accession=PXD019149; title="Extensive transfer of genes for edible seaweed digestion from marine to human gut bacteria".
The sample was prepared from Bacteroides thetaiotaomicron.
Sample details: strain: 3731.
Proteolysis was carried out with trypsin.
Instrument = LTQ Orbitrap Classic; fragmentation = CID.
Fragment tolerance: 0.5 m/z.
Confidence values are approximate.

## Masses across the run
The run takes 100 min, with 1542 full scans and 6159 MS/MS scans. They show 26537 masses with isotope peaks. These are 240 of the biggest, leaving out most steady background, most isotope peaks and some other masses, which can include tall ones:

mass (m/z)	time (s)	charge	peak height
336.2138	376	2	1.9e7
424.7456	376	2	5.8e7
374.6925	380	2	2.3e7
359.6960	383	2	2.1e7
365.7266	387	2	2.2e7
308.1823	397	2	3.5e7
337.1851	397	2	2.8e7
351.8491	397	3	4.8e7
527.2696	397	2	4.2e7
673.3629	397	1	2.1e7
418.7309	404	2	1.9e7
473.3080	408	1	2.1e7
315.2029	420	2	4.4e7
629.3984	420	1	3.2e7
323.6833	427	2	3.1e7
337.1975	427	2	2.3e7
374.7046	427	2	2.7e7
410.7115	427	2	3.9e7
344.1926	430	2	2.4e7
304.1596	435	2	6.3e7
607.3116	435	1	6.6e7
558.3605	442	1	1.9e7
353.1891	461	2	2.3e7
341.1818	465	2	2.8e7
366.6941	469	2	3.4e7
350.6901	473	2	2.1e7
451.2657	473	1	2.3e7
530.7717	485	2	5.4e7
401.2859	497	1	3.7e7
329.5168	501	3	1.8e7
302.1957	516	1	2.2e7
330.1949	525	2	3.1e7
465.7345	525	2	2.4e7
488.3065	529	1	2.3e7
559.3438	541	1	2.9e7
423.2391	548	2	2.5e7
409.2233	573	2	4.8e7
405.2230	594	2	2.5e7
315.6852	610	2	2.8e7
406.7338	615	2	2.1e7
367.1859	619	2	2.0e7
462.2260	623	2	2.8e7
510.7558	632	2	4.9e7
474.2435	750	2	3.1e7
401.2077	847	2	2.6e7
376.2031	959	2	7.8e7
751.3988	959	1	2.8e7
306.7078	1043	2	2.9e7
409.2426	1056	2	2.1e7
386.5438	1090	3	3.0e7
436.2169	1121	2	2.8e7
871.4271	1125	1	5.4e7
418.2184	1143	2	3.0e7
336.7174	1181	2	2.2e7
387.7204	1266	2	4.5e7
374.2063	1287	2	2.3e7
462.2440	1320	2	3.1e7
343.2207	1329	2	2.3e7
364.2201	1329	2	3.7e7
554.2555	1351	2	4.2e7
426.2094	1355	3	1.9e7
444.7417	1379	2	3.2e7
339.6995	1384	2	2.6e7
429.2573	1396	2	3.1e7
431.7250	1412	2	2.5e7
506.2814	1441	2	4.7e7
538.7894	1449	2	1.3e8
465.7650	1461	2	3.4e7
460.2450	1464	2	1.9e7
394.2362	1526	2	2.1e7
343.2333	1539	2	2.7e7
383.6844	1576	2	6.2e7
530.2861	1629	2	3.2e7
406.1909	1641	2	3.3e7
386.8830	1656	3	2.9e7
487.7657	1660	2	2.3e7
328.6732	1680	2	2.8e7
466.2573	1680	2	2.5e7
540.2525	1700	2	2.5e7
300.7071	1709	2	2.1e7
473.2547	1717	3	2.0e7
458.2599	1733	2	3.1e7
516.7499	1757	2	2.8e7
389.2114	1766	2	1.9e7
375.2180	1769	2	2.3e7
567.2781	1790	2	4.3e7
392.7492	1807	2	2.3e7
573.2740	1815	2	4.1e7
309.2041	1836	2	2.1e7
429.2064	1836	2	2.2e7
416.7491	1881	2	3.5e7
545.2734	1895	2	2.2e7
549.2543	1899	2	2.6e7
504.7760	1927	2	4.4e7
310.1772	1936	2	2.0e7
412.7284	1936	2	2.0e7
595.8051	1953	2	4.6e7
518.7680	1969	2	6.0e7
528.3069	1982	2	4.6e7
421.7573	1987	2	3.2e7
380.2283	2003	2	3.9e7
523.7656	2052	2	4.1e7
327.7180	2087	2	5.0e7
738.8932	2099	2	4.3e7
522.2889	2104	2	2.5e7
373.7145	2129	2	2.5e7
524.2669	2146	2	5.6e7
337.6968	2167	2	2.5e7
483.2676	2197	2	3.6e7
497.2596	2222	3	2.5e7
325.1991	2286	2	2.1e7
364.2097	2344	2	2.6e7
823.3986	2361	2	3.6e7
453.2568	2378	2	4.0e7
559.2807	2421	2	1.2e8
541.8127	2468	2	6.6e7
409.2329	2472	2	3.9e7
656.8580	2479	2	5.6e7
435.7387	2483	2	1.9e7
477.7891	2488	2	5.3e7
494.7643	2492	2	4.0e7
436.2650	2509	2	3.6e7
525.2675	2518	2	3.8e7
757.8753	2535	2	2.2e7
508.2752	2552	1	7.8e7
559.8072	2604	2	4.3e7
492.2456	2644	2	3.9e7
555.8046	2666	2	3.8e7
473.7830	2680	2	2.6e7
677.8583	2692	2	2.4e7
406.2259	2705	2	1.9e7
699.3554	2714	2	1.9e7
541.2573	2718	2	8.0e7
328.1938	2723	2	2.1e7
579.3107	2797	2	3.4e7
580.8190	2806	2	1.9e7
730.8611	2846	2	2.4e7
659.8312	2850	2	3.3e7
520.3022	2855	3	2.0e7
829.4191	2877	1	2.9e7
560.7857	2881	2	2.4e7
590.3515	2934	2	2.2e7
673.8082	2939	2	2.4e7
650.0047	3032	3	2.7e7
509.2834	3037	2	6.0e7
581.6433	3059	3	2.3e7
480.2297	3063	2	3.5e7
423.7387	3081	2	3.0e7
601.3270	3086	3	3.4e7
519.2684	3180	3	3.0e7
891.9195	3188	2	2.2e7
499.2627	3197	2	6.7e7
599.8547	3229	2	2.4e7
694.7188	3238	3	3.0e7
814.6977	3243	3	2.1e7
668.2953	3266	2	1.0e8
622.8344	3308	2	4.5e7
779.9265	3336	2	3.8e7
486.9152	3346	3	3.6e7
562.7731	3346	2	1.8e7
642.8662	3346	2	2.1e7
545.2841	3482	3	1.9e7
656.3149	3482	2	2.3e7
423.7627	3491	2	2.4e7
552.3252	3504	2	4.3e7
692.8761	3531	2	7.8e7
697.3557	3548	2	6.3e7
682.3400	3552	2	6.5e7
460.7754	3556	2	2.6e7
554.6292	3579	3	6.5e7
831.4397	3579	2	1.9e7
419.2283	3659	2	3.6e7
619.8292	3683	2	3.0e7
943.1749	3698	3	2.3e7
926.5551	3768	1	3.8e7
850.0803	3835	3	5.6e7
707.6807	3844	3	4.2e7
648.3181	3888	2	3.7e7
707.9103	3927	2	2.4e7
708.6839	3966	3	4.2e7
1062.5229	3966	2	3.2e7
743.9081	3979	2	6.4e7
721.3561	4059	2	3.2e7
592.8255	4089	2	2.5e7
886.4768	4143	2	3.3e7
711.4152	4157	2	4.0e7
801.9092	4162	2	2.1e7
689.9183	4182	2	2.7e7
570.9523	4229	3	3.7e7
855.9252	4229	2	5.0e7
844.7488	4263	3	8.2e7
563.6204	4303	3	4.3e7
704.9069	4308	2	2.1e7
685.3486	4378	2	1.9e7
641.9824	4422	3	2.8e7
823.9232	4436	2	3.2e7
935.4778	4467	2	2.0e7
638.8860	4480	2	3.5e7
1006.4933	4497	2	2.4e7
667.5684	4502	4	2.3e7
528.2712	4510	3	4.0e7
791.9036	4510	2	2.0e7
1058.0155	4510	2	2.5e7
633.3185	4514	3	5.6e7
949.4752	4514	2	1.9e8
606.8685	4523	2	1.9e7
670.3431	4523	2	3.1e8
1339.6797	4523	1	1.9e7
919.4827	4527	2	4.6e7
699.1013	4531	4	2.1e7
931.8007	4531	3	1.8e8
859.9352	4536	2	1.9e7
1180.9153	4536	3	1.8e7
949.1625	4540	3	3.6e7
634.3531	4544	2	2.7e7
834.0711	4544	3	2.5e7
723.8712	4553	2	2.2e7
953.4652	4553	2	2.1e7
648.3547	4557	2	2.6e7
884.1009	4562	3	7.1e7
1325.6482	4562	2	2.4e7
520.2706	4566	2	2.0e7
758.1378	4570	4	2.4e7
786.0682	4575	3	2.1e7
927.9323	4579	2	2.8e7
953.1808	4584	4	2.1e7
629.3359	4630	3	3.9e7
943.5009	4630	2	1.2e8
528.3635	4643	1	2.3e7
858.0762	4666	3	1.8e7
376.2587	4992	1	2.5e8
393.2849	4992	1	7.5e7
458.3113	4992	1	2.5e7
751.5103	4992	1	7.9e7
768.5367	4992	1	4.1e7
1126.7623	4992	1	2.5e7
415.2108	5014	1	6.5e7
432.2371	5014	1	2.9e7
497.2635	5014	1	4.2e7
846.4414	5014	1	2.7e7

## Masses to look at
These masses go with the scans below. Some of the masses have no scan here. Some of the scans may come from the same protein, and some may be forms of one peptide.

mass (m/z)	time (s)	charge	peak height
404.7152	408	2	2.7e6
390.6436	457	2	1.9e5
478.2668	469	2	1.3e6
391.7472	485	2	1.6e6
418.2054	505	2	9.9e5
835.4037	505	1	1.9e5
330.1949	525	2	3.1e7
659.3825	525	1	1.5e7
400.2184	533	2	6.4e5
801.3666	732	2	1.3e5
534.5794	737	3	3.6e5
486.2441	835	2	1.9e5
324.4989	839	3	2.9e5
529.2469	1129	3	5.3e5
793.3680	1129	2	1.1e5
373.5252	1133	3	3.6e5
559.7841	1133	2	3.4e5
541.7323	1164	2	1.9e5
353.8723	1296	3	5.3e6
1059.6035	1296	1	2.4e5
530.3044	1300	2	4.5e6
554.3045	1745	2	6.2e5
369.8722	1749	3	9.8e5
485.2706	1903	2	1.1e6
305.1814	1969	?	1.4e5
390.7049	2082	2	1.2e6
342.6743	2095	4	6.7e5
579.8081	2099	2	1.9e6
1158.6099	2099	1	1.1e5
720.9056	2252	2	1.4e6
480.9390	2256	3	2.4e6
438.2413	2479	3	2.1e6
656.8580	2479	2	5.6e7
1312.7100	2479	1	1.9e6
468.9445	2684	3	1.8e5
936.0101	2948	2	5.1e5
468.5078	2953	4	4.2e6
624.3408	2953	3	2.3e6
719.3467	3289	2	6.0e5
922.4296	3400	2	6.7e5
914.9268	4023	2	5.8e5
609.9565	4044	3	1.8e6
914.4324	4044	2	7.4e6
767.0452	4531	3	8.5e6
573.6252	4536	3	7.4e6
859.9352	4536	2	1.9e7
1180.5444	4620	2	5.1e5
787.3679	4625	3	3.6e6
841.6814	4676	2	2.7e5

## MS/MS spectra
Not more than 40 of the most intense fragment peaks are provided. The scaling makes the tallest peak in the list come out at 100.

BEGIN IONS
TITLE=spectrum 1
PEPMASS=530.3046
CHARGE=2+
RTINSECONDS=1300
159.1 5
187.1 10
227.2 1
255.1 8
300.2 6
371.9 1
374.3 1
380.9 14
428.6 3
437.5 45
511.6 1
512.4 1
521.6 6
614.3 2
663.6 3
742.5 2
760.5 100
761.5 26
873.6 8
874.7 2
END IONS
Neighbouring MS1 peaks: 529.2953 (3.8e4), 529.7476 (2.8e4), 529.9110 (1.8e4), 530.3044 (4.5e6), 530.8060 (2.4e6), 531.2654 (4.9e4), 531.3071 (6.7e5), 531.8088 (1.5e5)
Putative peptide: SVIPSSDVKK, probability 90%
Protein: Large ribosomal subunit protein uL14 (rplN, Q8A486)
Fragment ions: y(7) (760.5) | y(8)^2+ (437.5) | y(7) iso1 (761.5) | y(7)^2+ (380.9) | b(2) (187.1) | y(8) (873.6) | b(3) (300.2) | a(2) (159.1) | y(8)-H2O^2+ (428.6) | y(6) (663.6) | y(8) iso1 (874.7) | y(7)-H2O (742.5) | y(3) (374.3)

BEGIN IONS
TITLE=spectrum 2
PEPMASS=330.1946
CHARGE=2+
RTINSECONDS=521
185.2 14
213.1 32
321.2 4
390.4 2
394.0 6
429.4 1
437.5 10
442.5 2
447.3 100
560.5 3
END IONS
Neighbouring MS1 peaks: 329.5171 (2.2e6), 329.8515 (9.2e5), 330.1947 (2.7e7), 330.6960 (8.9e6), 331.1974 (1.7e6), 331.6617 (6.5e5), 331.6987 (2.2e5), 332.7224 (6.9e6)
Putative peptide: VLGGTGR, probability 99%
Protein: Large ribosomal subunit protein uL14 (rplN, Q8A486)
Fragment ions: y(5) (447.3) | b(2) (213.1) | a(2) (185.2) | parent-H2O^2+ (321.2) | y(6) (560.5) | y(5)-H2O (429.4)

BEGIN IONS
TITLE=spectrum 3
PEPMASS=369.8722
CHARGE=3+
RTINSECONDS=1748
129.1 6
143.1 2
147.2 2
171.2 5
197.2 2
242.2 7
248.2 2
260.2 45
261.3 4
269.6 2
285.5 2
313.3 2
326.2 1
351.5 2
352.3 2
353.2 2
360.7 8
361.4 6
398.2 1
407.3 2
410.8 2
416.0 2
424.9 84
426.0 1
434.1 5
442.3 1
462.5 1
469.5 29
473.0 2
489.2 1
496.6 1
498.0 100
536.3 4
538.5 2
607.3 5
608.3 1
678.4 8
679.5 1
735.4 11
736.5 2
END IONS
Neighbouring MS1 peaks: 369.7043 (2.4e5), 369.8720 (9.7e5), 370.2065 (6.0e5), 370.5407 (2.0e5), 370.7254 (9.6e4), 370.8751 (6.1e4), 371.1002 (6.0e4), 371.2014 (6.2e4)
Putative peptide: LGAAEKYDIK, probability 99%
Protein: Small ribosomal subunit protein uS9 (rpsI, Q8A0Z5)
Fragment ions: y(9)^2+ (498.0) | b(8)^2+ (424.9) | y(2) (260.2) | y(8)^2+ (469.5) | y(1)-H2O (129.1) | y(7)^2+ (434.1) | b(2) (171.2)

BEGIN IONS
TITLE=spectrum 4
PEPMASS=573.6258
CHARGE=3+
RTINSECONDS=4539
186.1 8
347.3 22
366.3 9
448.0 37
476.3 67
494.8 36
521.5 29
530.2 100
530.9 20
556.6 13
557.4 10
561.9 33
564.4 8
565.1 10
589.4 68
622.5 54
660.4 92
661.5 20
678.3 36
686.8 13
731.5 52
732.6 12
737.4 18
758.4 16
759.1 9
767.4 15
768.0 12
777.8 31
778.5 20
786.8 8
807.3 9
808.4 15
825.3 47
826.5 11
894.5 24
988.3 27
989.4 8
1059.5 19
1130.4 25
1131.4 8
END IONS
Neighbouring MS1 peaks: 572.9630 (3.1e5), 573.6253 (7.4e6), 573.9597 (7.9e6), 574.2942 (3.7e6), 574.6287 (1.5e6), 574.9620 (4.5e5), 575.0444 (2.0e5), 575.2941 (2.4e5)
Putative peptide: NASYEIFYAALETVK, probability 99%
Protein: Small ribosomal subunit protein uS7 (rpsG, Q8A473)
Fragment ions: b(9)^2+ (530.2) | y(6) (660.4) | y(5) (589.4) | y(4) (476.3) | b(11)^2+ (622.5) | y(7) (731.5) | b(7) (825.3) | y(8)^2+ (448.0) | b(8)^2+ (494.8) | b(6) (678.3) | b(14)-H2O^2+ (777.8) | y(9)^2+ or b(9)-H2O^2+ (521.5) | b(8) (988.3) | b(10) (1130.4) | y(8) (894.5) | y(3) (347.3) | y(6) iso1 (661.5) | b(9) (1059.5) | b(13)^2+ (737.4) | y(13)-H2O^2+ (758.4) | y(13)^2+ (767.4) | b(7)-NH3 (808.4) | b(12)^2+ (686.8) | y(7) iso1 (732.6) | b(7) iso1 (826.5) | b(5) (565.1) | y(7)^2+ (366.3) | b(7)-H2O (807.3) | b(10) iso1 (1131.4) | b(14)^2+ (786.8) | b(2) (186.1) | b(8) iso1 (989.4)

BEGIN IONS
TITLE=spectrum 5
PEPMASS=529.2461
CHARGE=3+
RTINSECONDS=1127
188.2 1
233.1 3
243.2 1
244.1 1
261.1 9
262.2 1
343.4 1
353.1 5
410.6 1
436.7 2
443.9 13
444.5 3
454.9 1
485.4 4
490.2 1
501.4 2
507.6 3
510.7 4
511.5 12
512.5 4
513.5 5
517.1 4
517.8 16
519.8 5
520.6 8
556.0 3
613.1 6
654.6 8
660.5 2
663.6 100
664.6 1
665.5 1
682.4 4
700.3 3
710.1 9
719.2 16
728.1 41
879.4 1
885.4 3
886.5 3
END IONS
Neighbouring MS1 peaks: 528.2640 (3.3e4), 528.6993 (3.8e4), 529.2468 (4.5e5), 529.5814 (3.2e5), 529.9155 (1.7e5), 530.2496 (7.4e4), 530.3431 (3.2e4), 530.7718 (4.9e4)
Putative peptide: METNSHPEAAASNVK, probability 99%
Protein: Mobilization protein MbpC (mbpC, A0A139L179)
Fragment ions: y(13)^2+ (663.6) | y(14)^2+ (728.1) | y(14)-H2O^2+ or y(14)-NH3^2+ (719.2) | y(9)^2+ (443.9) | b(2) (261.1) | y(13)-H2O^2+ or y(13)-NH3^2+ (654.6) | y(12)^2+ (613.1) | b(6)-H2O (682.4) | y(11)^2+ (556.0) | a(2) (233.1) | y(9) (886.5) | b(6) (700.3) | y(7) (660.5)

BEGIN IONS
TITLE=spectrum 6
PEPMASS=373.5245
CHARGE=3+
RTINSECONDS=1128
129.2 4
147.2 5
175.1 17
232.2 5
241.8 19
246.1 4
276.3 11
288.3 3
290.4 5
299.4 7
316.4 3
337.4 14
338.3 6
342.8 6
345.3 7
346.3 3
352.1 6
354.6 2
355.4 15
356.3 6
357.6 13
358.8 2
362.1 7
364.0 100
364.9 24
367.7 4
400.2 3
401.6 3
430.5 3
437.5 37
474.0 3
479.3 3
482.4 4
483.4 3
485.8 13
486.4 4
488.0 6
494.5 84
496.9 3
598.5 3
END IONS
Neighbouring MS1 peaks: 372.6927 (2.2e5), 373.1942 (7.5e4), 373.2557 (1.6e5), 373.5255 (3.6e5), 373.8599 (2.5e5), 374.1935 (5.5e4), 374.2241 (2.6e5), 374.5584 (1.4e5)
Putative peptide: MNAEDKAALR, probability 99%
Protein: Small ribosomal subunit protein uS9 (rpsI, Q8A0Z5)
Fragment ions: y(9)^2+ (494.5) | y(8)^2+ (437.5) | y(1) (175.1) | y(6)^2+ (337.4) | b(6)^2+ (345.3) | b(2) (246.1) | y(2) (288.3)

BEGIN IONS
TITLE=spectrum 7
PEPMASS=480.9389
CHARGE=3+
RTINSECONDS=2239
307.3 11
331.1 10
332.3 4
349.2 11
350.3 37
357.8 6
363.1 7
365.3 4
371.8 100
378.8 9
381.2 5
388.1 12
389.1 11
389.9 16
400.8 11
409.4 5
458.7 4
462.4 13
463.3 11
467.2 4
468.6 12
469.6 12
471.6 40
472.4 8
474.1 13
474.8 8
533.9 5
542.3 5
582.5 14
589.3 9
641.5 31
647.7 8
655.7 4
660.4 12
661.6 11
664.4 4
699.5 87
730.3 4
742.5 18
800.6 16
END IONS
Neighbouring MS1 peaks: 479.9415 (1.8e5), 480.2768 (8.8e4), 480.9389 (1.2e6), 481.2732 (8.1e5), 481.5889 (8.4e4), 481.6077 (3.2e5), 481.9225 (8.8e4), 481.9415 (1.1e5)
Putative peptide: KALDNVTPQVEVK, probability 99%
Protein: Small ribosomal subunit protein uS7 (rpsG, Q8A473)
Fragment ions: b(7)^2+ (371.8) | y(6) (699.5) | y(6)^2+ (350.3) | b(6) (641.5) | b(7) (742.5) | y(7) (800.6) | y(7)^2+ (400.8) | b(5) (542.3) | b(10)^2+ (533.9)

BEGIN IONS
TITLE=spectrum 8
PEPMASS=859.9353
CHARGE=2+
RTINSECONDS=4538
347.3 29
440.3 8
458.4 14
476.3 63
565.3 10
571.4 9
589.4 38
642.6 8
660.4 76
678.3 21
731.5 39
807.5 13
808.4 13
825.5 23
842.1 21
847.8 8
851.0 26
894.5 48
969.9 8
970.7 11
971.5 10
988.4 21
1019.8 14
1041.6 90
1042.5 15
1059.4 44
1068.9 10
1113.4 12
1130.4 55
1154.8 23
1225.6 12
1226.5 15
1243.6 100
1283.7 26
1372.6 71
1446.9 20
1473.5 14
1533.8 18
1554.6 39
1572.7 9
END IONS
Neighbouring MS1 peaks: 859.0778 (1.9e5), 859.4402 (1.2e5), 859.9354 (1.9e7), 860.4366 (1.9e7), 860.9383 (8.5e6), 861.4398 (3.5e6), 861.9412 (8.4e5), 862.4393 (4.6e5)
Same neutral mass as scan 4, at another charge and at about the same time. The peaks in common include scan 4's b(9), b(10), y(3), y(4), y(5), y(6), y(7) and y(8).
Putative peptide: NASYEIFYAALETVK, probability 99%
Protein: Small ribosomal subunit protein uS7 (rpsG, Q8A473)
Fragment ions: b(11) (1243.6) | y(9) (1041.6) | y(6) (660.4) | b(12) (1372.6) | y(4) (476.3) | b(10) (1130.4) | y(8) (894.5) | b(9) (1059.4) | y(7) (731.5) | y(5) (589.4) | y(3) (347.3) | parent-H2O^2+ (851.0) | y(11) (1283.7) | b(7) (825.5) | y(10) (1154.8) | b(6) (678.3) | b(8) (988.4) | y(12) (1446.9) | y(13) (1533.8) | y(9) iso1 (1042.5) | b(11)-NH3 (1226.5) | y(4)-H2O (458.4) | b(7)-H2O (807.5) | b(10)-NH3 (1113.4) | b(11)-H2O (1225.6) | b(5) (565.3) | y(5)-H2O (571.4) | b(14) (1572.7) | y(11)^2+ (642.6)

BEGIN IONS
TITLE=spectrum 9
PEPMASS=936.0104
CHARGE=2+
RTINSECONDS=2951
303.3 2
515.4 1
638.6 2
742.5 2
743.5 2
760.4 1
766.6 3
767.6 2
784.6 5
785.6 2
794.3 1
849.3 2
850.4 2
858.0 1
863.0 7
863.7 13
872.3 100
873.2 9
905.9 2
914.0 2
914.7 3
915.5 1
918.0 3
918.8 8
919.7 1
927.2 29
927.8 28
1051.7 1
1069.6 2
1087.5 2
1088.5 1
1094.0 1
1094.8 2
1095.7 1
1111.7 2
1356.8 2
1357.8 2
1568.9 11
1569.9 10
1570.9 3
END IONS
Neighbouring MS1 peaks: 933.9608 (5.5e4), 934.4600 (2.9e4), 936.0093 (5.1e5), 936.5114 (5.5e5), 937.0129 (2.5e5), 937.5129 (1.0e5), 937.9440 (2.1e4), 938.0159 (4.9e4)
Putative peptide: VGGATFQVPTEIRPDRK, probability 99%
Protein: Small ribosomal subunit protein uS7 (rpsG, Q8A473)
Fragment ions: parent-H2O^2+ (927.2) | b(15) (1568.9) | b(15) iso1 (1569.9) | b(16)^2+ (863.0) | y(6) (784.6) | y(6)-H2O (766.6) | b(13) (1356.8) | b(11) (1087.5) | y(9)-NH3 (1094.8) | y(6) iso1 (785.6) | y(2) (303.3) | b(11)-H2O (1069.6) | b(8)-H2O (742.5) | b(13) iso1 (1357.8) | b(8) (760.4) | y(9)-NH3 iso1 (1095.7) | b(11) iso1 (1088.5)

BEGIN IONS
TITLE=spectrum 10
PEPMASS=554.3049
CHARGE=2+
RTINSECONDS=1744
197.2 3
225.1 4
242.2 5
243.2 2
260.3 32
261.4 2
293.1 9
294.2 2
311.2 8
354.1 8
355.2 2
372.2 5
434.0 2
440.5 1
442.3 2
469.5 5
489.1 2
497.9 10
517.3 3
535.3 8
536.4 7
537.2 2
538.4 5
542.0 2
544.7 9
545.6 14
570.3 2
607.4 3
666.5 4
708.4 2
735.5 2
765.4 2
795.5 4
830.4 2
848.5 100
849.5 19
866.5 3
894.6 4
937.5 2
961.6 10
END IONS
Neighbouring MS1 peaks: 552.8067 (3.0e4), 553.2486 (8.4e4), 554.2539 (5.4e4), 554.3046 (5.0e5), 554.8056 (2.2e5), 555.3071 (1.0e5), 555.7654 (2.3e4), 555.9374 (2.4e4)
The same neutral mass as scan 3, at another charge and at about the same time. Shared peaks include scan 3's y(2), y(8)^2+ and y(9)^2+.
Putative peptide: LGAAEKYDIK, probability 99%
Protein: Small ribosomal subunit protein uS9 (rpsI, Q8A0Z5)
Fragment ions: b(8) (848.5) | y(2) (260.3) | parent-H2O^2+ (545.6) | b(9) (961.6) | y(9)^2+ (497.9) | y(8)^2+ (469.5) | y(4) (538.4) | y(6) (795.5) | y(5) (666.5) | b(3)-NH3 (225.1) | y(7) (866.5) | b(8)-H2O (830.4) | b(5) (442.3)

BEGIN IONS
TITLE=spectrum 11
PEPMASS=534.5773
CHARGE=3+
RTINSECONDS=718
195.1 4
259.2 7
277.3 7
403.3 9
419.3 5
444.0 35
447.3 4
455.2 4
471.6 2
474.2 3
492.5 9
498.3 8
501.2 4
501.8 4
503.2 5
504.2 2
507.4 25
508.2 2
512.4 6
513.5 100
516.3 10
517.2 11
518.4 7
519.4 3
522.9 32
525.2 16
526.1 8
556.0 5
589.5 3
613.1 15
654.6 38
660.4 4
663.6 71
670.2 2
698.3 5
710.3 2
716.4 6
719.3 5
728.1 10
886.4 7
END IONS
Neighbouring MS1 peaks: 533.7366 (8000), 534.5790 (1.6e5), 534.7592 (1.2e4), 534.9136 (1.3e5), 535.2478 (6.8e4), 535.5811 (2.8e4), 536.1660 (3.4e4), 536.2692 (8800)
Compared with scan 5, the neutral mass is about 15.99 Da heavier. The peaks in common include scan 5's y(7), y(9)^2+, y(11)^2+, y(13)^2+ and y(14)^2+. Shifted by that mass: scan 5's b(2) to 277.3, b(6) to 716.4.
Putative peptide: M(ox)ETNSHPEAAASNVK, probability 99%
Protein: Mobilization protein MbpC (mbpC, A0A139L179)
Fragment ions: y(13)^2+ (663.6) | y(13)-H2O^2+ (654.6) | y(9)^2+ (444.0) | b(9)^2+ (507.4) | y(12)^2+ or b(12)-H2O^2+ (613.1) | y(14)^2+ (728.1) | b(4) (492.5) | b(9)-H2O^2+ (498.3) | b(2)-H2O (259.2) | b(2) (277.3) | b(6) (716.4) | y(10)^2+ (512.4) | y(11)^2+ (556.0) | b(6)-H2O (698.3) | y(4) (447.3) | y(7) (660.4) | y(6) (589.5)

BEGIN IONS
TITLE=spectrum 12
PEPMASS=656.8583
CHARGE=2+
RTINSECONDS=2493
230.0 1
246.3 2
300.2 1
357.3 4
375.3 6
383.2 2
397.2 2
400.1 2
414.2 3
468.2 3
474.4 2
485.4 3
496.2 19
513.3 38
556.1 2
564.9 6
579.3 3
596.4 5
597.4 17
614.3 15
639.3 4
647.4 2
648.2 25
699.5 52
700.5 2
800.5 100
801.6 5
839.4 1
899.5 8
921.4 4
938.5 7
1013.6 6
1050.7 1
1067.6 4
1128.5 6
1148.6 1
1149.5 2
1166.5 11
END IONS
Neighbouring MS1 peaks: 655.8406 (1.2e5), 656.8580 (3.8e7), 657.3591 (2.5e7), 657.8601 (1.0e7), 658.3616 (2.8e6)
Compared with scan 7, this peptide measures about 128.09 Da lighter. Shared peaks include that scan's y(6) and y(7). Shifted by that mass: that scan's b(5) to 414.2 (b(4) here), b(6) to 513.3 (b(5) here), b(7) to 614.3 (b(6) here).
Putative peptide: ALDNVTPQVEVK, probability 99%
Protein: Small ribosomal subunit protein uS7 (rpsG, Q8A473)
Fragment ions: y(7) (800.5) | y(6) (699.5) | b(5) (513.3) | parent-H2O^2+ (648.2) | b(5)-NH3 (496.2) | b(6)-NH3 (597.4) | b(6) (614.3) | b(11) (1166.5) | y(8) (899.5) | b(9) (938.5) | y(10) (1128.5) | y(10)^2+ (564.9) | y(9) (1013.6) | y(3) (375.3) | b(6)-H2O (596.4) | y(7) iso1 (801.6) | b(10) (1067.6) | y(3)-H2O (357.3) | b(9)-NH3 (921.4) | b(4) (414.2) | a(5) (485.4) | b(11)-NH3 (1149.5) | y(2) (246.3) | y(4) (474.4) | y(6) iso1 (700.5) | b(4)-NH3 (397.2) | b(8) (839.4) | b(11)-H2O (1148.6) | b(3) (300.2)

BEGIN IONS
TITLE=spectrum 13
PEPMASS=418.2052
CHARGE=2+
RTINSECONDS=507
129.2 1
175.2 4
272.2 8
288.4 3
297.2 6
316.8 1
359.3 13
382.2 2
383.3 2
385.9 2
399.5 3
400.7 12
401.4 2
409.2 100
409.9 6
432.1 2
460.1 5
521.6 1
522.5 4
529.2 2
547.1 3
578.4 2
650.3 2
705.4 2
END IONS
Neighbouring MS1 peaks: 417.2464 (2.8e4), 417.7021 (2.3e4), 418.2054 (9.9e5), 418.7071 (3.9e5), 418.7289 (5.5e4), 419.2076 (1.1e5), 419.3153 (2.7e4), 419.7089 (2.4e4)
Putative peptide: QGQYSPR, probability 99%
Protein: Mobilization protein MbpC (mbpC, A0A139L179)
Fragment ions: parent-H2O^2+ (409.2) | y(3) (359.3) | y(2) (272.2) | b(3)-NH3 (297.2) | b(4)-NH3 (460.1) | y(4) (522.5) | y(1) (175.2) | b(5)-NH3 (547.1)

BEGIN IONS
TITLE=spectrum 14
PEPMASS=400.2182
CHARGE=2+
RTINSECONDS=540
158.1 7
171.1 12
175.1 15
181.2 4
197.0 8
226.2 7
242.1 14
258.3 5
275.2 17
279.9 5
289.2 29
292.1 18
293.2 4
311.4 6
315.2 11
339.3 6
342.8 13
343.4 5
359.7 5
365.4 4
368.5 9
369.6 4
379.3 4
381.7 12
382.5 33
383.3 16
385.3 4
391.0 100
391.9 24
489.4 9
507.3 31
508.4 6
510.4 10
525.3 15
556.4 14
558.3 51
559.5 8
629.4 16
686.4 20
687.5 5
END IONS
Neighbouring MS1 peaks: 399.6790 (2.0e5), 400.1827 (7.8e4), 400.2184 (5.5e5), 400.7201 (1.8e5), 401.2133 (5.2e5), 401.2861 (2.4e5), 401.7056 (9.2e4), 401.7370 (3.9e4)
Putative peptide: IGAPADQK, probability 99%
Protein: Large ribosomal subunit protein uL30 (rpmD, A0A0P0EVE2)
Fragment ions: parent-H2O^2+ (391.0) | y(5) (558.3) | b(6)-H2O (507.3) | y(7) (686.4) | y(2) (275.2) | y(6) (629.4) | b(6) (525.3) | b(3) (242.1) | b(2) (171.1) | y(6)^2+ (315.2) | y(5) iso1 (559.5) | b(4) (339.3) | b(6)-H2O iso1 (508.4) | y(7) iso1 (687.5) | y(2)-NH3 (258.3) | y(5)^2+ (279.9)

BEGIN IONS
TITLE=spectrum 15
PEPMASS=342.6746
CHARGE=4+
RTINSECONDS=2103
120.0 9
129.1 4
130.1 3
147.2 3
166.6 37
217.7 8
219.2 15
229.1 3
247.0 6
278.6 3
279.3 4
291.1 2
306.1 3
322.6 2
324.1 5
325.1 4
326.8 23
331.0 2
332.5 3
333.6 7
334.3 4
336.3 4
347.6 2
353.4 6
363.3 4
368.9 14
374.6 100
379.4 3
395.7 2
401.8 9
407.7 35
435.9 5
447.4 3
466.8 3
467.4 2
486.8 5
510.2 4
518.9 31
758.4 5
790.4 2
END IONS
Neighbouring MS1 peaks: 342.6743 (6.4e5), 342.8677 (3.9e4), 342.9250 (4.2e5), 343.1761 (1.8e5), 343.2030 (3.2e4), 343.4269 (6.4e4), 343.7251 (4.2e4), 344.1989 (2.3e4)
Putative peptide: FVNHLM(ox)YDGKK, probability 99%
Protein: Small ribosomal subunit protein uS7 (rpsG, Q8A473)
Fragment ions: y(9)^3+ (374.6) | y(3)^2+ (166.6) | y(10)^3+ (407.7) | b(8)^2+ (518.9) | a(2) (219.2) | y(9)-H2O^3+ or y(9)-NH3^3+ (368.9) | Imm-F (120.0) | b(2) (247.0) | y(7)^2+ (435.9) | b(6) (758.4) | y(1) (147.2) | b(2)-H2O (229.1) | y(4) (447.4)

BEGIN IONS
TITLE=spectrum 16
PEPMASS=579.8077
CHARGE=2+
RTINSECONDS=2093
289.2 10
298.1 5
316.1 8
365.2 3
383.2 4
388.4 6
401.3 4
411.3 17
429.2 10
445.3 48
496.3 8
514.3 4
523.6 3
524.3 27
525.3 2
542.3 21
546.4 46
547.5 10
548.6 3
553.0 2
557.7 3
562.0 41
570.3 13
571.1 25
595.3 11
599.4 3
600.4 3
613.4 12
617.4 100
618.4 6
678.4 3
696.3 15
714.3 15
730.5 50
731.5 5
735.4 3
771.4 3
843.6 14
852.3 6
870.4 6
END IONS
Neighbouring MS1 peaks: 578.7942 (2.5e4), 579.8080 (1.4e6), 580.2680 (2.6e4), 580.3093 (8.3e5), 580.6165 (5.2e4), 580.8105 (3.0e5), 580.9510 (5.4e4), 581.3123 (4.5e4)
Putative peptide: EGEIIATGVNR, probability 99%
Protein: Cytidine/deoxycytidylate deaminase (guaD, A0A0P0FBN9)
Fragment ions: y(6) (617.4) | y(7) (730.5) | y(4) (445.3) | y(5) (546.4) | b(5)-H2O (524.3) | parent-H2O^2+ (571.1) | b(5) (542.3) | b(4)-H2O (411.3) | b(7) (714.3) | b(7)-H2O (696.3) | y(8) (843.6) | b(6) (613.4) | b(6)-H2O (595.3) | y(5) iso1 (547.5) | y(2) (289.2) | b(4) (429.2) | b(3) (316.1) | y(3) (388.4) | y(6) iso1 (618.4) | b(9) (870.4) | y(7) iso1 (731.5) | b(3)-H2O (298.1) | a(5) (514.3) | a(4) (401.3) | y(6)-H2O (599.4) | b(8) (771.4) | b(5)-H2O iso1 (525.3)

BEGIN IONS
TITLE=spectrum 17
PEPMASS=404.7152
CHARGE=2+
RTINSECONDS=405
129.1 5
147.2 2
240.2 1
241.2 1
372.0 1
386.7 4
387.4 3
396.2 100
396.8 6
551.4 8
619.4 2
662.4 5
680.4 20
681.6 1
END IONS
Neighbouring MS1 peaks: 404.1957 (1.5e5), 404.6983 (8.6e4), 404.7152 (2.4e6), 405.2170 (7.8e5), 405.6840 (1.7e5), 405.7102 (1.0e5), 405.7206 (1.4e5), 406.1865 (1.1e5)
Putative peptide: KESVSMK, probability 99%
Protein: Small ribosomal subunit protein uS7 (rpsG, Q8A473)
Fragment ions: parent-H2O^2+ (396.2) | y(6) (680.4) | y(5) (551.4) | y(1)-H2O (129.1) | y(1) (147.2) | b(2)-H2O (240.2) | y(6) iso1 (681.6)

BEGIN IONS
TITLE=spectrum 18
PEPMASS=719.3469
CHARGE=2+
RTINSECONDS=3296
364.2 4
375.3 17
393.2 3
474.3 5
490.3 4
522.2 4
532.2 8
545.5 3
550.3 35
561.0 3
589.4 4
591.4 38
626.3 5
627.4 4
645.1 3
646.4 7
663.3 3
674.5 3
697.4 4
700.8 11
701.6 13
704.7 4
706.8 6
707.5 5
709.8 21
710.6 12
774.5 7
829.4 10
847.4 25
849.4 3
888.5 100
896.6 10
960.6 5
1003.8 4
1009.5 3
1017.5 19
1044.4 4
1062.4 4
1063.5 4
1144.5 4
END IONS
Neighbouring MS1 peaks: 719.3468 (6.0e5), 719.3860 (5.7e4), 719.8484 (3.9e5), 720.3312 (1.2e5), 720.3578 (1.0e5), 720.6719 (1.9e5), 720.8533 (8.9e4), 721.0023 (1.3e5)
Putative peptide: ADAYEPSIPAEFK, probability 99%
Protein: Lysozyme (ERS852557_01746, A0A174R9K7)
Fragment ions: y(8) (888.5) | y(5) (591.4) | b(5) (550.3) | b(8) (847.4) | y(9) (1017.5) | b(8)-H2O (829.4) | b(5)-H2O (532.2) | y(7)-NH3 (774.5) | y(11)^2+ (626.3) | a(5) (522.2) | b(11) (1144.5) | a(4) (393.2)

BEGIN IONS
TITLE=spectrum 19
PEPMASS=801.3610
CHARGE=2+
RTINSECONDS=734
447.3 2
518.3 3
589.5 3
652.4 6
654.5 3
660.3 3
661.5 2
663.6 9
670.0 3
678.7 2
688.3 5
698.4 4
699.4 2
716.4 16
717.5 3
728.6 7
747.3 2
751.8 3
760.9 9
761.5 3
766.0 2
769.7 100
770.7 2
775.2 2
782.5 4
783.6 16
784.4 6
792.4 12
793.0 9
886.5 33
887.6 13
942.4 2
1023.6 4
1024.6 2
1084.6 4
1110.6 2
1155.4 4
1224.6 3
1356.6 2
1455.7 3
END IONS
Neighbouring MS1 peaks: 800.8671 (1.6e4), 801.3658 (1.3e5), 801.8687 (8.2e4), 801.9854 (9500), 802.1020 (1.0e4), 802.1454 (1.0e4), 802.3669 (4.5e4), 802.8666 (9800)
Same neutral mass as scan 11, at another charge and at about the same time. The peaks in common include scan 11's b(6), y(4), y(6), y(7) and y(13)^2+.
Putative peptide: M(ox)ETNSHPEAAASNVK, probability 99%
Protein: Mobilization protein MbpC (mbpC, A0A139L179)
Fragment ions: y(9) (886.5) | b(6) (716.4) | y(9) iso1 (887.6) | parent-H2O^2+ (792.4) | y(13)^2+ (663.6) | a(6) (688.3) | b(10) (1084.6) | b(6)-H2O (698.4) | y(10) (1023.6) | b(11) (1155.4) | y(7) (660.3) | y(5) (518.3) | y(6) (589.5) | b(6) iso1 (717.5) | b(14) (1455.7) | y(4) (447.3) | b(13) (1356.6) | b(8) (942.4) | y(10) iso1 (1024.6) | y(11) (1110.6)

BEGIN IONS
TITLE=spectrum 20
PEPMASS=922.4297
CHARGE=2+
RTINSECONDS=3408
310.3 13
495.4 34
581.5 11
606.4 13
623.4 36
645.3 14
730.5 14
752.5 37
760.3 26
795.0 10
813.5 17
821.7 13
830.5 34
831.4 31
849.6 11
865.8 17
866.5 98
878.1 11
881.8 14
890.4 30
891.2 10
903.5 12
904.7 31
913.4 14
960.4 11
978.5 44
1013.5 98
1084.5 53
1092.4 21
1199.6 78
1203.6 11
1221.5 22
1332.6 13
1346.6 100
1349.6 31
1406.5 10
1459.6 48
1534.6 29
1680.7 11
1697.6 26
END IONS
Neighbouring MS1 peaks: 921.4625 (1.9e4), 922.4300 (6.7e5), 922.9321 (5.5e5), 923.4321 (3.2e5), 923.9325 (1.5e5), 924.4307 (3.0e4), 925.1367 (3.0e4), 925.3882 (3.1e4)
Putative peptide: LAAEIM(ox)DAFNEQGGAYK, probability 99%
Protein: Small ribosomal subunit protein uS7 (rpsG, Q8A473)
Fragment ions: y(12) (1346.6) | y(8) (866.5) | y(9) (1013.5) | y(11) (1199.6) | y(10) (1084.5) | y(13) (1459.6) | b(9) (978.5) | y(7) (752.5) | y(6) (623.4) | y(15)^2+ (830.5) | y(5) (495.4) | b(12) (1349.6) | b(15) (1534.6) | b(7) (760.3) | b(16) (1697.6) | b(11) (1221.5) | b(10) (1092.4) | b(8)-H2O (813.5) | y(16)^2+ (865.8) | y(13)^2+ (730.5) | parent-H2O^2+ (913.4) | b(6) (645.3) | y(6)-NH3 (606.4) | b(12)-NH3 (1332.6) | y(2) (310.3) | b(9)-H2O (960.4) | b(16)-NH3 (1680.7) | b(11)-H2O (1203.6) | y(14)^2+ (795.0) | b(13) (1406.5)

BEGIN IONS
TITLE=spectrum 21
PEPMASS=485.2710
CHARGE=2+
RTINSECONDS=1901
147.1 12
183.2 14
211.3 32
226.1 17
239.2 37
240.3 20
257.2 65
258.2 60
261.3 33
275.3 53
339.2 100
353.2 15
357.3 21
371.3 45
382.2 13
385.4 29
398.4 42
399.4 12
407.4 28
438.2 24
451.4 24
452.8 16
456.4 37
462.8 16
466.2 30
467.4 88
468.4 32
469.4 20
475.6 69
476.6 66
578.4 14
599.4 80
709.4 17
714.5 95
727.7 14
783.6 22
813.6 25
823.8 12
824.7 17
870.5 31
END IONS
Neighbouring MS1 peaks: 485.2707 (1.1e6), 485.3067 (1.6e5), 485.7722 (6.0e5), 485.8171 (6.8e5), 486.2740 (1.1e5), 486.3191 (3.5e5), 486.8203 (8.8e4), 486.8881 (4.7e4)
Putative peptide: no peptide assigned

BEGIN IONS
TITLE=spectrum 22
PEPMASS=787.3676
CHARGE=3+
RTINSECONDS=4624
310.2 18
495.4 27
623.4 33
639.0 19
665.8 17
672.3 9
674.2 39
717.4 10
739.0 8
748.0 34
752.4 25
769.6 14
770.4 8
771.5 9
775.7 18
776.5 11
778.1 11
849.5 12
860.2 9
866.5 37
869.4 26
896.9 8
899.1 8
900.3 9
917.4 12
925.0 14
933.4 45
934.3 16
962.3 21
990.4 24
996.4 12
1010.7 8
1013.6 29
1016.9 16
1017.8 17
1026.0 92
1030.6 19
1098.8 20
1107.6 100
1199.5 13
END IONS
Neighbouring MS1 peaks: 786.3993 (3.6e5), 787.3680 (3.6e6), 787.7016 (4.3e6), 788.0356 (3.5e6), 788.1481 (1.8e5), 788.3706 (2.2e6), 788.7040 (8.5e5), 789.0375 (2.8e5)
Compared with scan 20, this peptide measures about 516.24 Da heavier. The peaks in common include that scan's y(2), y(5), y(6), y(7), y(8), y(9) and y(11).
Putative peptide: SMADKLAAEIMDAFNEQGGAYK, probability 99%
Protein: Small ribosomal subunit protein uS7 (rpsG, Q8A473)
Fragment ions: b(21)^2+ (1107.6) | b(20)^2+ (1026.0) | b(17)^2+ (933.4) | b(13)^2+ (674.2) | y(8) (866.5) | b(14)^2+ (748.0) | y(6) (623.4) | y(9) (1013.6) | y(5) (495.4) | b(16)^2+ (869.4) | y(7) (752.4) | b(19)^2+ (990.4) | b(18)^2+ (962.3) | b(10) (1030.6) | b(12)^2+ (639.0) | y(2) (310.2) | y(11) (1199.5) | b(9) (917.4) | y(9)-NH3 (996.4) | y(14)-H2O^2+ (778.1) | b(7) (717.4) | b(8)-NH3 (771.5) | b(14)-H2O^2+ (739.0)

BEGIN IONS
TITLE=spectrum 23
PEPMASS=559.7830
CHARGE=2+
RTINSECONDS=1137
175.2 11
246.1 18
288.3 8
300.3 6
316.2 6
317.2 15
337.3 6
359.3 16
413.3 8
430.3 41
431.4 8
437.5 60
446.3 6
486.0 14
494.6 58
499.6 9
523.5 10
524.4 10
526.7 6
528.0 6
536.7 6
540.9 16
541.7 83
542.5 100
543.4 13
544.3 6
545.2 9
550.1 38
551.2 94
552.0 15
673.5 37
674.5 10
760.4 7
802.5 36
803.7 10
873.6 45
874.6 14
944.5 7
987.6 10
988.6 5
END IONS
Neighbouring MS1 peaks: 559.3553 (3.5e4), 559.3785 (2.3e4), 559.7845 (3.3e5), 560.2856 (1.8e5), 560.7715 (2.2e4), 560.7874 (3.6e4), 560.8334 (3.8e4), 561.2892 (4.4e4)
Same neutral mass as scan 6, at another charge and at about the same time. The peaks in common include scan 6's b(2), y(1), y(2), y(6)^2+, y(8)^2+ and y(9)^2+.
Putative peptide: MNAEDKAALR, probability 99%
Protein: Small ribosomal subunit protein uS9 (rpsI, Q8A0Z5)
Fragment ions: parent-H2O^2+ (551.2) | y(8)^2+ (437.5) | y(9)^2+ (494.6) | y(8) (873.6) | y(4) (430.3) | y(6) (673.5) | y(7) (802.5) | b(2) (246.1) | y(3) (359.3) | b(3) (317.2) | y(8) iso1 (874.6) | y(1) (175.2) | y(9) (987.6) | y(7) iso1 (803.7) | y(6) iso1 (674.5) | y(4)-NH3 (413.3) | y(4) iso1 (431.4) | y(2) (288.3) | b(7) (760.4) | b(9) (944.5) | y(6)^2+ (337.3) | b(3)-NH3 (300.3) | b(4) (446.3) | y(9) iso1 (988.6)

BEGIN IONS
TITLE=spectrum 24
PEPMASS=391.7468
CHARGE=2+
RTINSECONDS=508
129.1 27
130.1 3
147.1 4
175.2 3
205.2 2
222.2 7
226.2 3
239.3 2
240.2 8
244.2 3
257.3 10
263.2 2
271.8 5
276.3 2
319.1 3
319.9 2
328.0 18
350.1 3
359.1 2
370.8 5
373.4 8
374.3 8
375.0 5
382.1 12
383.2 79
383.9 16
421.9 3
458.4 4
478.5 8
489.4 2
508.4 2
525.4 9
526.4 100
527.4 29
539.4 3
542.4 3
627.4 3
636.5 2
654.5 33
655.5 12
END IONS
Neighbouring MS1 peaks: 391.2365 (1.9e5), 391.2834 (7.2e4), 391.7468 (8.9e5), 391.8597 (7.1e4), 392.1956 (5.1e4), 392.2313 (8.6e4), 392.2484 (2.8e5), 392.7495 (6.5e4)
Putative peptide: KKPGQPK, probability 95%
Protein: Small ribosomal subunit protein uS9 (rpsI, Q8A0Z5)
Fragment ions: y(5) (526.4) | parent-H2O^2+ (383.2) | y(6) (654.5) | y(5) iso1 (527.4) | y(1)-H2O (129.1) | y(6)^2+ (328.0) | y(6) iso1 (655.5) | b(2) (257.3) | b(2)-NH3 (240.2) | y(1) (147.1) | y(2) (244.2) | b(5) (539.4) | y(2)-H2O (226.2) | b(6) (636.5) | b(2)-H2O (239.3)

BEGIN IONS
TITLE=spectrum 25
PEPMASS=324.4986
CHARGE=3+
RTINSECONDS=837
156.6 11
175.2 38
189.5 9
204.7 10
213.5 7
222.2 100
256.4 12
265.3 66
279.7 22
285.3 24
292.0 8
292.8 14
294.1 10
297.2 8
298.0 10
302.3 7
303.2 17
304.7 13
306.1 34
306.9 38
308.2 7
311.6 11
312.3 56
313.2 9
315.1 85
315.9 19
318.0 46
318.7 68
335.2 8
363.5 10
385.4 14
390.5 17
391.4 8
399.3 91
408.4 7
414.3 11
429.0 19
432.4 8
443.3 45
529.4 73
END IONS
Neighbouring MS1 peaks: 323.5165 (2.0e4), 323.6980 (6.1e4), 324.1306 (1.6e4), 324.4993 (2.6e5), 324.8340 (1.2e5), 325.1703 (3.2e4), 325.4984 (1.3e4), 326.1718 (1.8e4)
Putative peptide: RKEDMHR, probability 99%
Protein: Small ribosomal subunit protein uS7 (rpsG, Q8A473)
Fragment ions: y(3)^2+ (222.2) | b(6)^2+ (399.3) | b(4) (529.4) | parent-H2O^3+ (318.7) | b(4)^2+ (265.3) | y(2) (312.3) | y(3) (443.3) | y(1) (175.2) | b(2) (285.3) | y(4)^2+ (279.7) | b(4)-H2O^2+ (256.4) | b(3) (414.3) | y(5)-H2O^2+ (335.2) | y(6)^2+ (408.4)

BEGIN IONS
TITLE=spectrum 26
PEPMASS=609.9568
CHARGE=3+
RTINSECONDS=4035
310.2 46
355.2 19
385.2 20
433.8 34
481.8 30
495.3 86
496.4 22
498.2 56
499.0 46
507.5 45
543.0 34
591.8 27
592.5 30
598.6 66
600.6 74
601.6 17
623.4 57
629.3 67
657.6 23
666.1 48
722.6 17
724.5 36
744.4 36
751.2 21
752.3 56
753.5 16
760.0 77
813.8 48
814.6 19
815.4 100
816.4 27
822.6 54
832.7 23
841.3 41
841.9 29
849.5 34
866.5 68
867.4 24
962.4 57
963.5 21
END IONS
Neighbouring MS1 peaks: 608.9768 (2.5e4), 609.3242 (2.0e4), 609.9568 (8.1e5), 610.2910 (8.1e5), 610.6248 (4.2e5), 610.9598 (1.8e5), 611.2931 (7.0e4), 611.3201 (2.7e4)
Against scan 20, the neutral mass is about 16.00 Da lighter. Recurring here: that scan's y(2), y(5), y(6), y(7) and y(8). Moved by the same mass, divided by the ion's charge: scan 20's b(6) to 629.3, b(7) to 744.4, b(9) to 962.4, y(13)^2+ to 722.6, y(15)^2+ to 822.6.
Putative peptide: LAAEIMDAFNEQGGAYK, probability 99%
Protein: Small ribosomal subunit protein uS7 (rpsG, Q8A473)
Fragment ions: b(8) (815.4) | y(5) (495.3) | b(15)^2+ (760.0) | y(11)^2+ (600.6) | y(8) (866.5) | b(6) (629.3) | y(6) (623.4) | b(9) (962.4) | b(5) (498.2) | y(7) (752.3) | y(15)^2+ (822.6) | y(12)^2+ (666.1) | y(2) (310.2) | y(9)^2+ (507.5) | b(16)^2+ (841.3) | b(14)^2+ (724.5) | b(7) (744.4) | y(10)^2+ (543.0) | y(8)^2+ (433.8) | b(9)^2+ (481.8) | b(8) iso1 (816.4) | y(8) iso1 (867.4) | y(5) iso1 (496.4) | b(9) iso1 (963.5) | b(4) (385.2) | y(13)^2+ (722.6)

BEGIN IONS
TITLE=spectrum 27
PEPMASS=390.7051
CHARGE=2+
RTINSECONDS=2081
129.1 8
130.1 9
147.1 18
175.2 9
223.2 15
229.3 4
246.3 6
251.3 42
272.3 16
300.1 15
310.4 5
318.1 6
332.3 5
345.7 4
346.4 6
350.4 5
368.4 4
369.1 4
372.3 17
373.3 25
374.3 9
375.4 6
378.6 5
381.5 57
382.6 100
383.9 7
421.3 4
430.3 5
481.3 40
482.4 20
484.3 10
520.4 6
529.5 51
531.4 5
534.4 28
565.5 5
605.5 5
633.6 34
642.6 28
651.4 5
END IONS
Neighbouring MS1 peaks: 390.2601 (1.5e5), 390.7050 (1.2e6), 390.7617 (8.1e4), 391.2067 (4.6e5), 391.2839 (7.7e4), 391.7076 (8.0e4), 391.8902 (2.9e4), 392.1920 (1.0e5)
Putative peptide: WIYGGGK, probability 55%
Protein: Lysozyme (ERS852557_01746, A0A174R9K7), if the peptide is right
Fragment ions: parent-NH3^2+ (382.6) | parent-H2O^2+ (381.5) | y(5) (481.3) | y(1) (147.1) | a(2) (272.3) | b(2) (300.1) | y(1)-NH3 (130.1) | y(1)-H2O (129.1) | y(4) (318.1) | b(4) (520.4)

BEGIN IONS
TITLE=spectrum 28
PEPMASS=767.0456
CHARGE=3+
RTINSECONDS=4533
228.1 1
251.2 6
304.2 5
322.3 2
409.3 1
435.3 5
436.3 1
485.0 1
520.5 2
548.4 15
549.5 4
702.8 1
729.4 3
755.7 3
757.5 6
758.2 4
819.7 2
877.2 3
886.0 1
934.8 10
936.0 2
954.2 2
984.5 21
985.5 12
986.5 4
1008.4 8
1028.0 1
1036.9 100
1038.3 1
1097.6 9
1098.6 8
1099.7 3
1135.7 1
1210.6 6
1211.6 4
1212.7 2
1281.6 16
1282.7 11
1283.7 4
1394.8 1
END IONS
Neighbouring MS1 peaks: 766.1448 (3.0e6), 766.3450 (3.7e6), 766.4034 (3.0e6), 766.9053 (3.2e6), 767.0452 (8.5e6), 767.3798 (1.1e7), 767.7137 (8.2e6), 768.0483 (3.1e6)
Putative peptide: NIGFDDSFIYDELALKPADR, probability 90%
Protein: Cytidine/deoxycytidylate deaminase (guaD, A0A0P0FBN9)
Fragment ions: y(18)^2+ (1036.9) | y(16)^2+ (934.8) | y(17)^2+ (1008.4) | y(15)^2+ (877.2) | y(19)^3+ (729.4) | y(14)^2+ (819.7) | b(2) (228.1)

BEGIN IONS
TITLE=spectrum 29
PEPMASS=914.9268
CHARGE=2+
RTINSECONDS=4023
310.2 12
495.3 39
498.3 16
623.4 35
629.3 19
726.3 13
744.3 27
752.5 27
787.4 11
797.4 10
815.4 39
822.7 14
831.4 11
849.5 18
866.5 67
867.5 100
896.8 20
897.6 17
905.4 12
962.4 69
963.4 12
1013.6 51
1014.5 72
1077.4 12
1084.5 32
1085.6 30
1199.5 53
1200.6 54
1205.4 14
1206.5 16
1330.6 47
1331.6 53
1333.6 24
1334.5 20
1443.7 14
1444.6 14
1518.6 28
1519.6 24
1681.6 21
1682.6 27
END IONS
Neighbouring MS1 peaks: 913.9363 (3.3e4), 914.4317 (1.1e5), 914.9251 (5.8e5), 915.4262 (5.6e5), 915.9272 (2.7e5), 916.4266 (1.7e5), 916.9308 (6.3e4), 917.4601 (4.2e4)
Against scan 26, the neutral mass is about 0.99 Da heavier. Shared peaks include that scan's b(7), b(8), b(9), y(2), y(5), y(6), y(7) and y(15)^2+.
Putative peptide: LAAEIMDAFN(deam)EQGGAYK, probability 95%
Protein: Small ribosomal subunit protein uS7 (rpsG, Q8A473)
Fragment ions: y(8) (867.5) | y(9) (1014.5) | b(9) (962.4) | y(11) (1200.6) | y(12) (1331.6) | y(5) (495.3) | b(8) (815.4) | y(6) (623.4) | y(10) (1085.6) | b(16) (1682.6) | y(7) (752.5) | b(7) (744.3) | b(6) (629.3) | y(8)-H2O or y(16)-H2O^2+ (849.5) | b(11) (1206.5) | b(5) (498.3) | y(15)^2+ (822.7) | y(13) (1444.6) | b(7)-H2O (726.3) | b(9) iso1 (963.4) | y(2) (310.2) | b(10) (1077.4) | y(14)^2+ or a(8) (787.4) | b(8)-H2O (797.4)

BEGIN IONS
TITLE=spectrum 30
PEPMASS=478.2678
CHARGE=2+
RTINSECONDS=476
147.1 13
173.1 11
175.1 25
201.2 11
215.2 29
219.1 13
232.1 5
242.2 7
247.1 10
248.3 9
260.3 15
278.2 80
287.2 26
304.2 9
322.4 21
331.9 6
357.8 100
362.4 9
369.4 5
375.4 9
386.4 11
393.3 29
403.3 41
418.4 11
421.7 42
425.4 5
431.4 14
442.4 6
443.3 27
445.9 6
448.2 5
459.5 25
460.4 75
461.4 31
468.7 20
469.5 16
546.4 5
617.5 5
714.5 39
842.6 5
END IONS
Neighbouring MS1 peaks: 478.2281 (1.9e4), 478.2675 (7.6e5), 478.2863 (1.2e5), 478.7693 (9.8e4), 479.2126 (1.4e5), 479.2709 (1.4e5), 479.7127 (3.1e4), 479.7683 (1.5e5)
Relative to scan 14, the neutral mass is about 156.10 Da heavier. Shared peaks include that scan's b(3). Moved by the same mass, divided by the ion's charge: scan 14's y(2) to 431.4 (y(3) here), y(5) to 714.5 (y(6) here), y(5)^2+ to 357.8 (y(6)^2+ here), y(6)^2+ to 393.3 (y(7)^2+ here), y(7) to 842.6 (y(8) here).
Putative peptide: IGAPADQKR, probability 99%
Protein: Large ribosomal subunit protein uL30 (rpmD, A0A0P0EVE2)
Fragment ions: y(6)^2+ (357.8) | y(8)^2+ (421.7) | y(6) (714.5) | y(7)^2+ (393.3) | y(1) (175.1) | y(3) (431.4) | b(3) (242.2) | y(4) (546.4) | y(5) (617.5) | y(8) (842.6)

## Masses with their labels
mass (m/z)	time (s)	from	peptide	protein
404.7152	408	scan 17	KESVSMK	rpsG
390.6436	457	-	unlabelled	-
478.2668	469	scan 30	IGAPADQKR	rpmD
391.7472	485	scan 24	KKPGQPK	rpsI
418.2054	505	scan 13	QGQYSPR	mbpC
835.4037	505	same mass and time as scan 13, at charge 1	QGQYSPR	mbpC
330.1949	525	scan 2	VLGGTGR	rplN
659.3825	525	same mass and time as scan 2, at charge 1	VLGGTGR	rplN
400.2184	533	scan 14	IGAPADQK	rpmD
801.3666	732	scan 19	M(ox)ETNSHPEAAASNVK	mbpC
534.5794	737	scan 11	M(ox)ETNSHPEAAASNVK	mbpC
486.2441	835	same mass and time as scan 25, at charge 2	RKEDMHR	rpsG
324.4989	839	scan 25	RKEDMHR	rpsG
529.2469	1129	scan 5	METNSHPEAAASNVK	mbpC
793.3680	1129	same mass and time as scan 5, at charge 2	METNSHPEAAASNVK	mbpC
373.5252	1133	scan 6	MNAEDKAALR	rpsI
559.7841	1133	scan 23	MNAEDKAALR	rpsI
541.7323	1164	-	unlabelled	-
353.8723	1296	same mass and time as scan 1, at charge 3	SVIPSSDVKK	rplN
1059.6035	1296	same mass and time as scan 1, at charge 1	SVIPSSDVKK	rplN
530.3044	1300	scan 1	SVIPSSDVKK	rplN
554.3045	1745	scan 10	LGAAEKYDIK	rpsI
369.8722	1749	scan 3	LGAAEKYDIK	rpsI
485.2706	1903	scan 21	unlabelled	-
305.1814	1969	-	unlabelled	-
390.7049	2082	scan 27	WIYGGGK (uncertain)	Lysozyme (A0A174R9K7), if the peptide is right
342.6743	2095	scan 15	FVNHLM(ox)YDGKK	rpsG
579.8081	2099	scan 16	EGEIIATGVNR	guaD
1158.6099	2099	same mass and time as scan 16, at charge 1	EGEIIATGVNR	guaD
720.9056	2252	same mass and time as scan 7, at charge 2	KALDNVTPQVEVK	rpsG
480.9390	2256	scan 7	KALDNVTPQVEVK	rpsG
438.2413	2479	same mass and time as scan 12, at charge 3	ALDNVTPQVEVK	rpsG
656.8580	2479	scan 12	ALDNVTPQVEVK	rpsG
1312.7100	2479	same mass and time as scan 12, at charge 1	ALDNVTPQVEVK	rpsG
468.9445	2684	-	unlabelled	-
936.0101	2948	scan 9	VGGATFQVPTEIRPDRK	rpsG
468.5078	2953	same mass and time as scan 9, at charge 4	VGGATFQVPTEIRPDRK	rpsG
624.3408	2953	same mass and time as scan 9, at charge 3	VGGATFQVPTEIRPDRK	rpsG
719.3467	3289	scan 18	ADAYEPSIPAEFK	Lysozyme (A0A174R9K7)
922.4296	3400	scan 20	LAAEIM(ox)DAFNEQGGAYK	rpsG
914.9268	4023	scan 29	LAAEIMDAFN(deam)EQGGAYK	rpsG
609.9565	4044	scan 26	LAAEIMDAFNEQGGAYK	rpsG
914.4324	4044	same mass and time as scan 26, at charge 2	LAAEIMDAFNEQGGAYK	rpsG
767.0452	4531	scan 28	NIGFDDSFIYDELALKPADR	guaD
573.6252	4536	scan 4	NASYEIFYAALETVK	rpsG
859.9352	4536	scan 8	NASYEIFYAALETVK	rpsG
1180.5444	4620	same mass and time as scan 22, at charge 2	SMADKLAAEIMDAFNEQGGAYK	rpsG
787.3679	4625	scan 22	SMADKLAAEIMDAFNEQGGAYK	rpsG
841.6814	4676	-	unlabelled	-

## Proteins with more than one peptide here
- Scans 1 and 2: 2 peptides of Large ribosomal subunit protein uL14 (rplN, Q8A486). These scans cover residues 24-30 and 45-54 of its 121 residues.
- Scans 3, 6, 10, 23 and 24: 3 peptides of Small ribosomal subunit protein uS9 (rpsI, Q8A0Z5). These scans cover residues 53-62, 88-97 and 112-118 of its 128 residues.
- Scans 4, 7, 8, 9, 12, 15, 17, 20, 22, 25, 26 and 29: 9 peptides of Small ribosomal subunit protein uS7 (rpsG, Q8A473). These scans cover residues 25-50, 66-78, 82-104 and 117-145 of its 158 residues.
- Scans 5, 11, 13 and 19: 2 peptides of Mobilization protein MbpC (mbpC, A0A139L179). These scans cover residues 1-22 of its 150 residues.
- Scans 14 and 30: 2 peptides of Large ribosomal subunit protein uL30 (rpmD, A0A0P0EVE2). These scans cover residues 13-21 of its 58 residues.
- Scans 16 and 28: 2 peptides of Cytidine/deoxycytidylate deaminase (guaD, A0A0P0FBN9). These scans cover residues 33-43 and 109-128 of its 156 residues.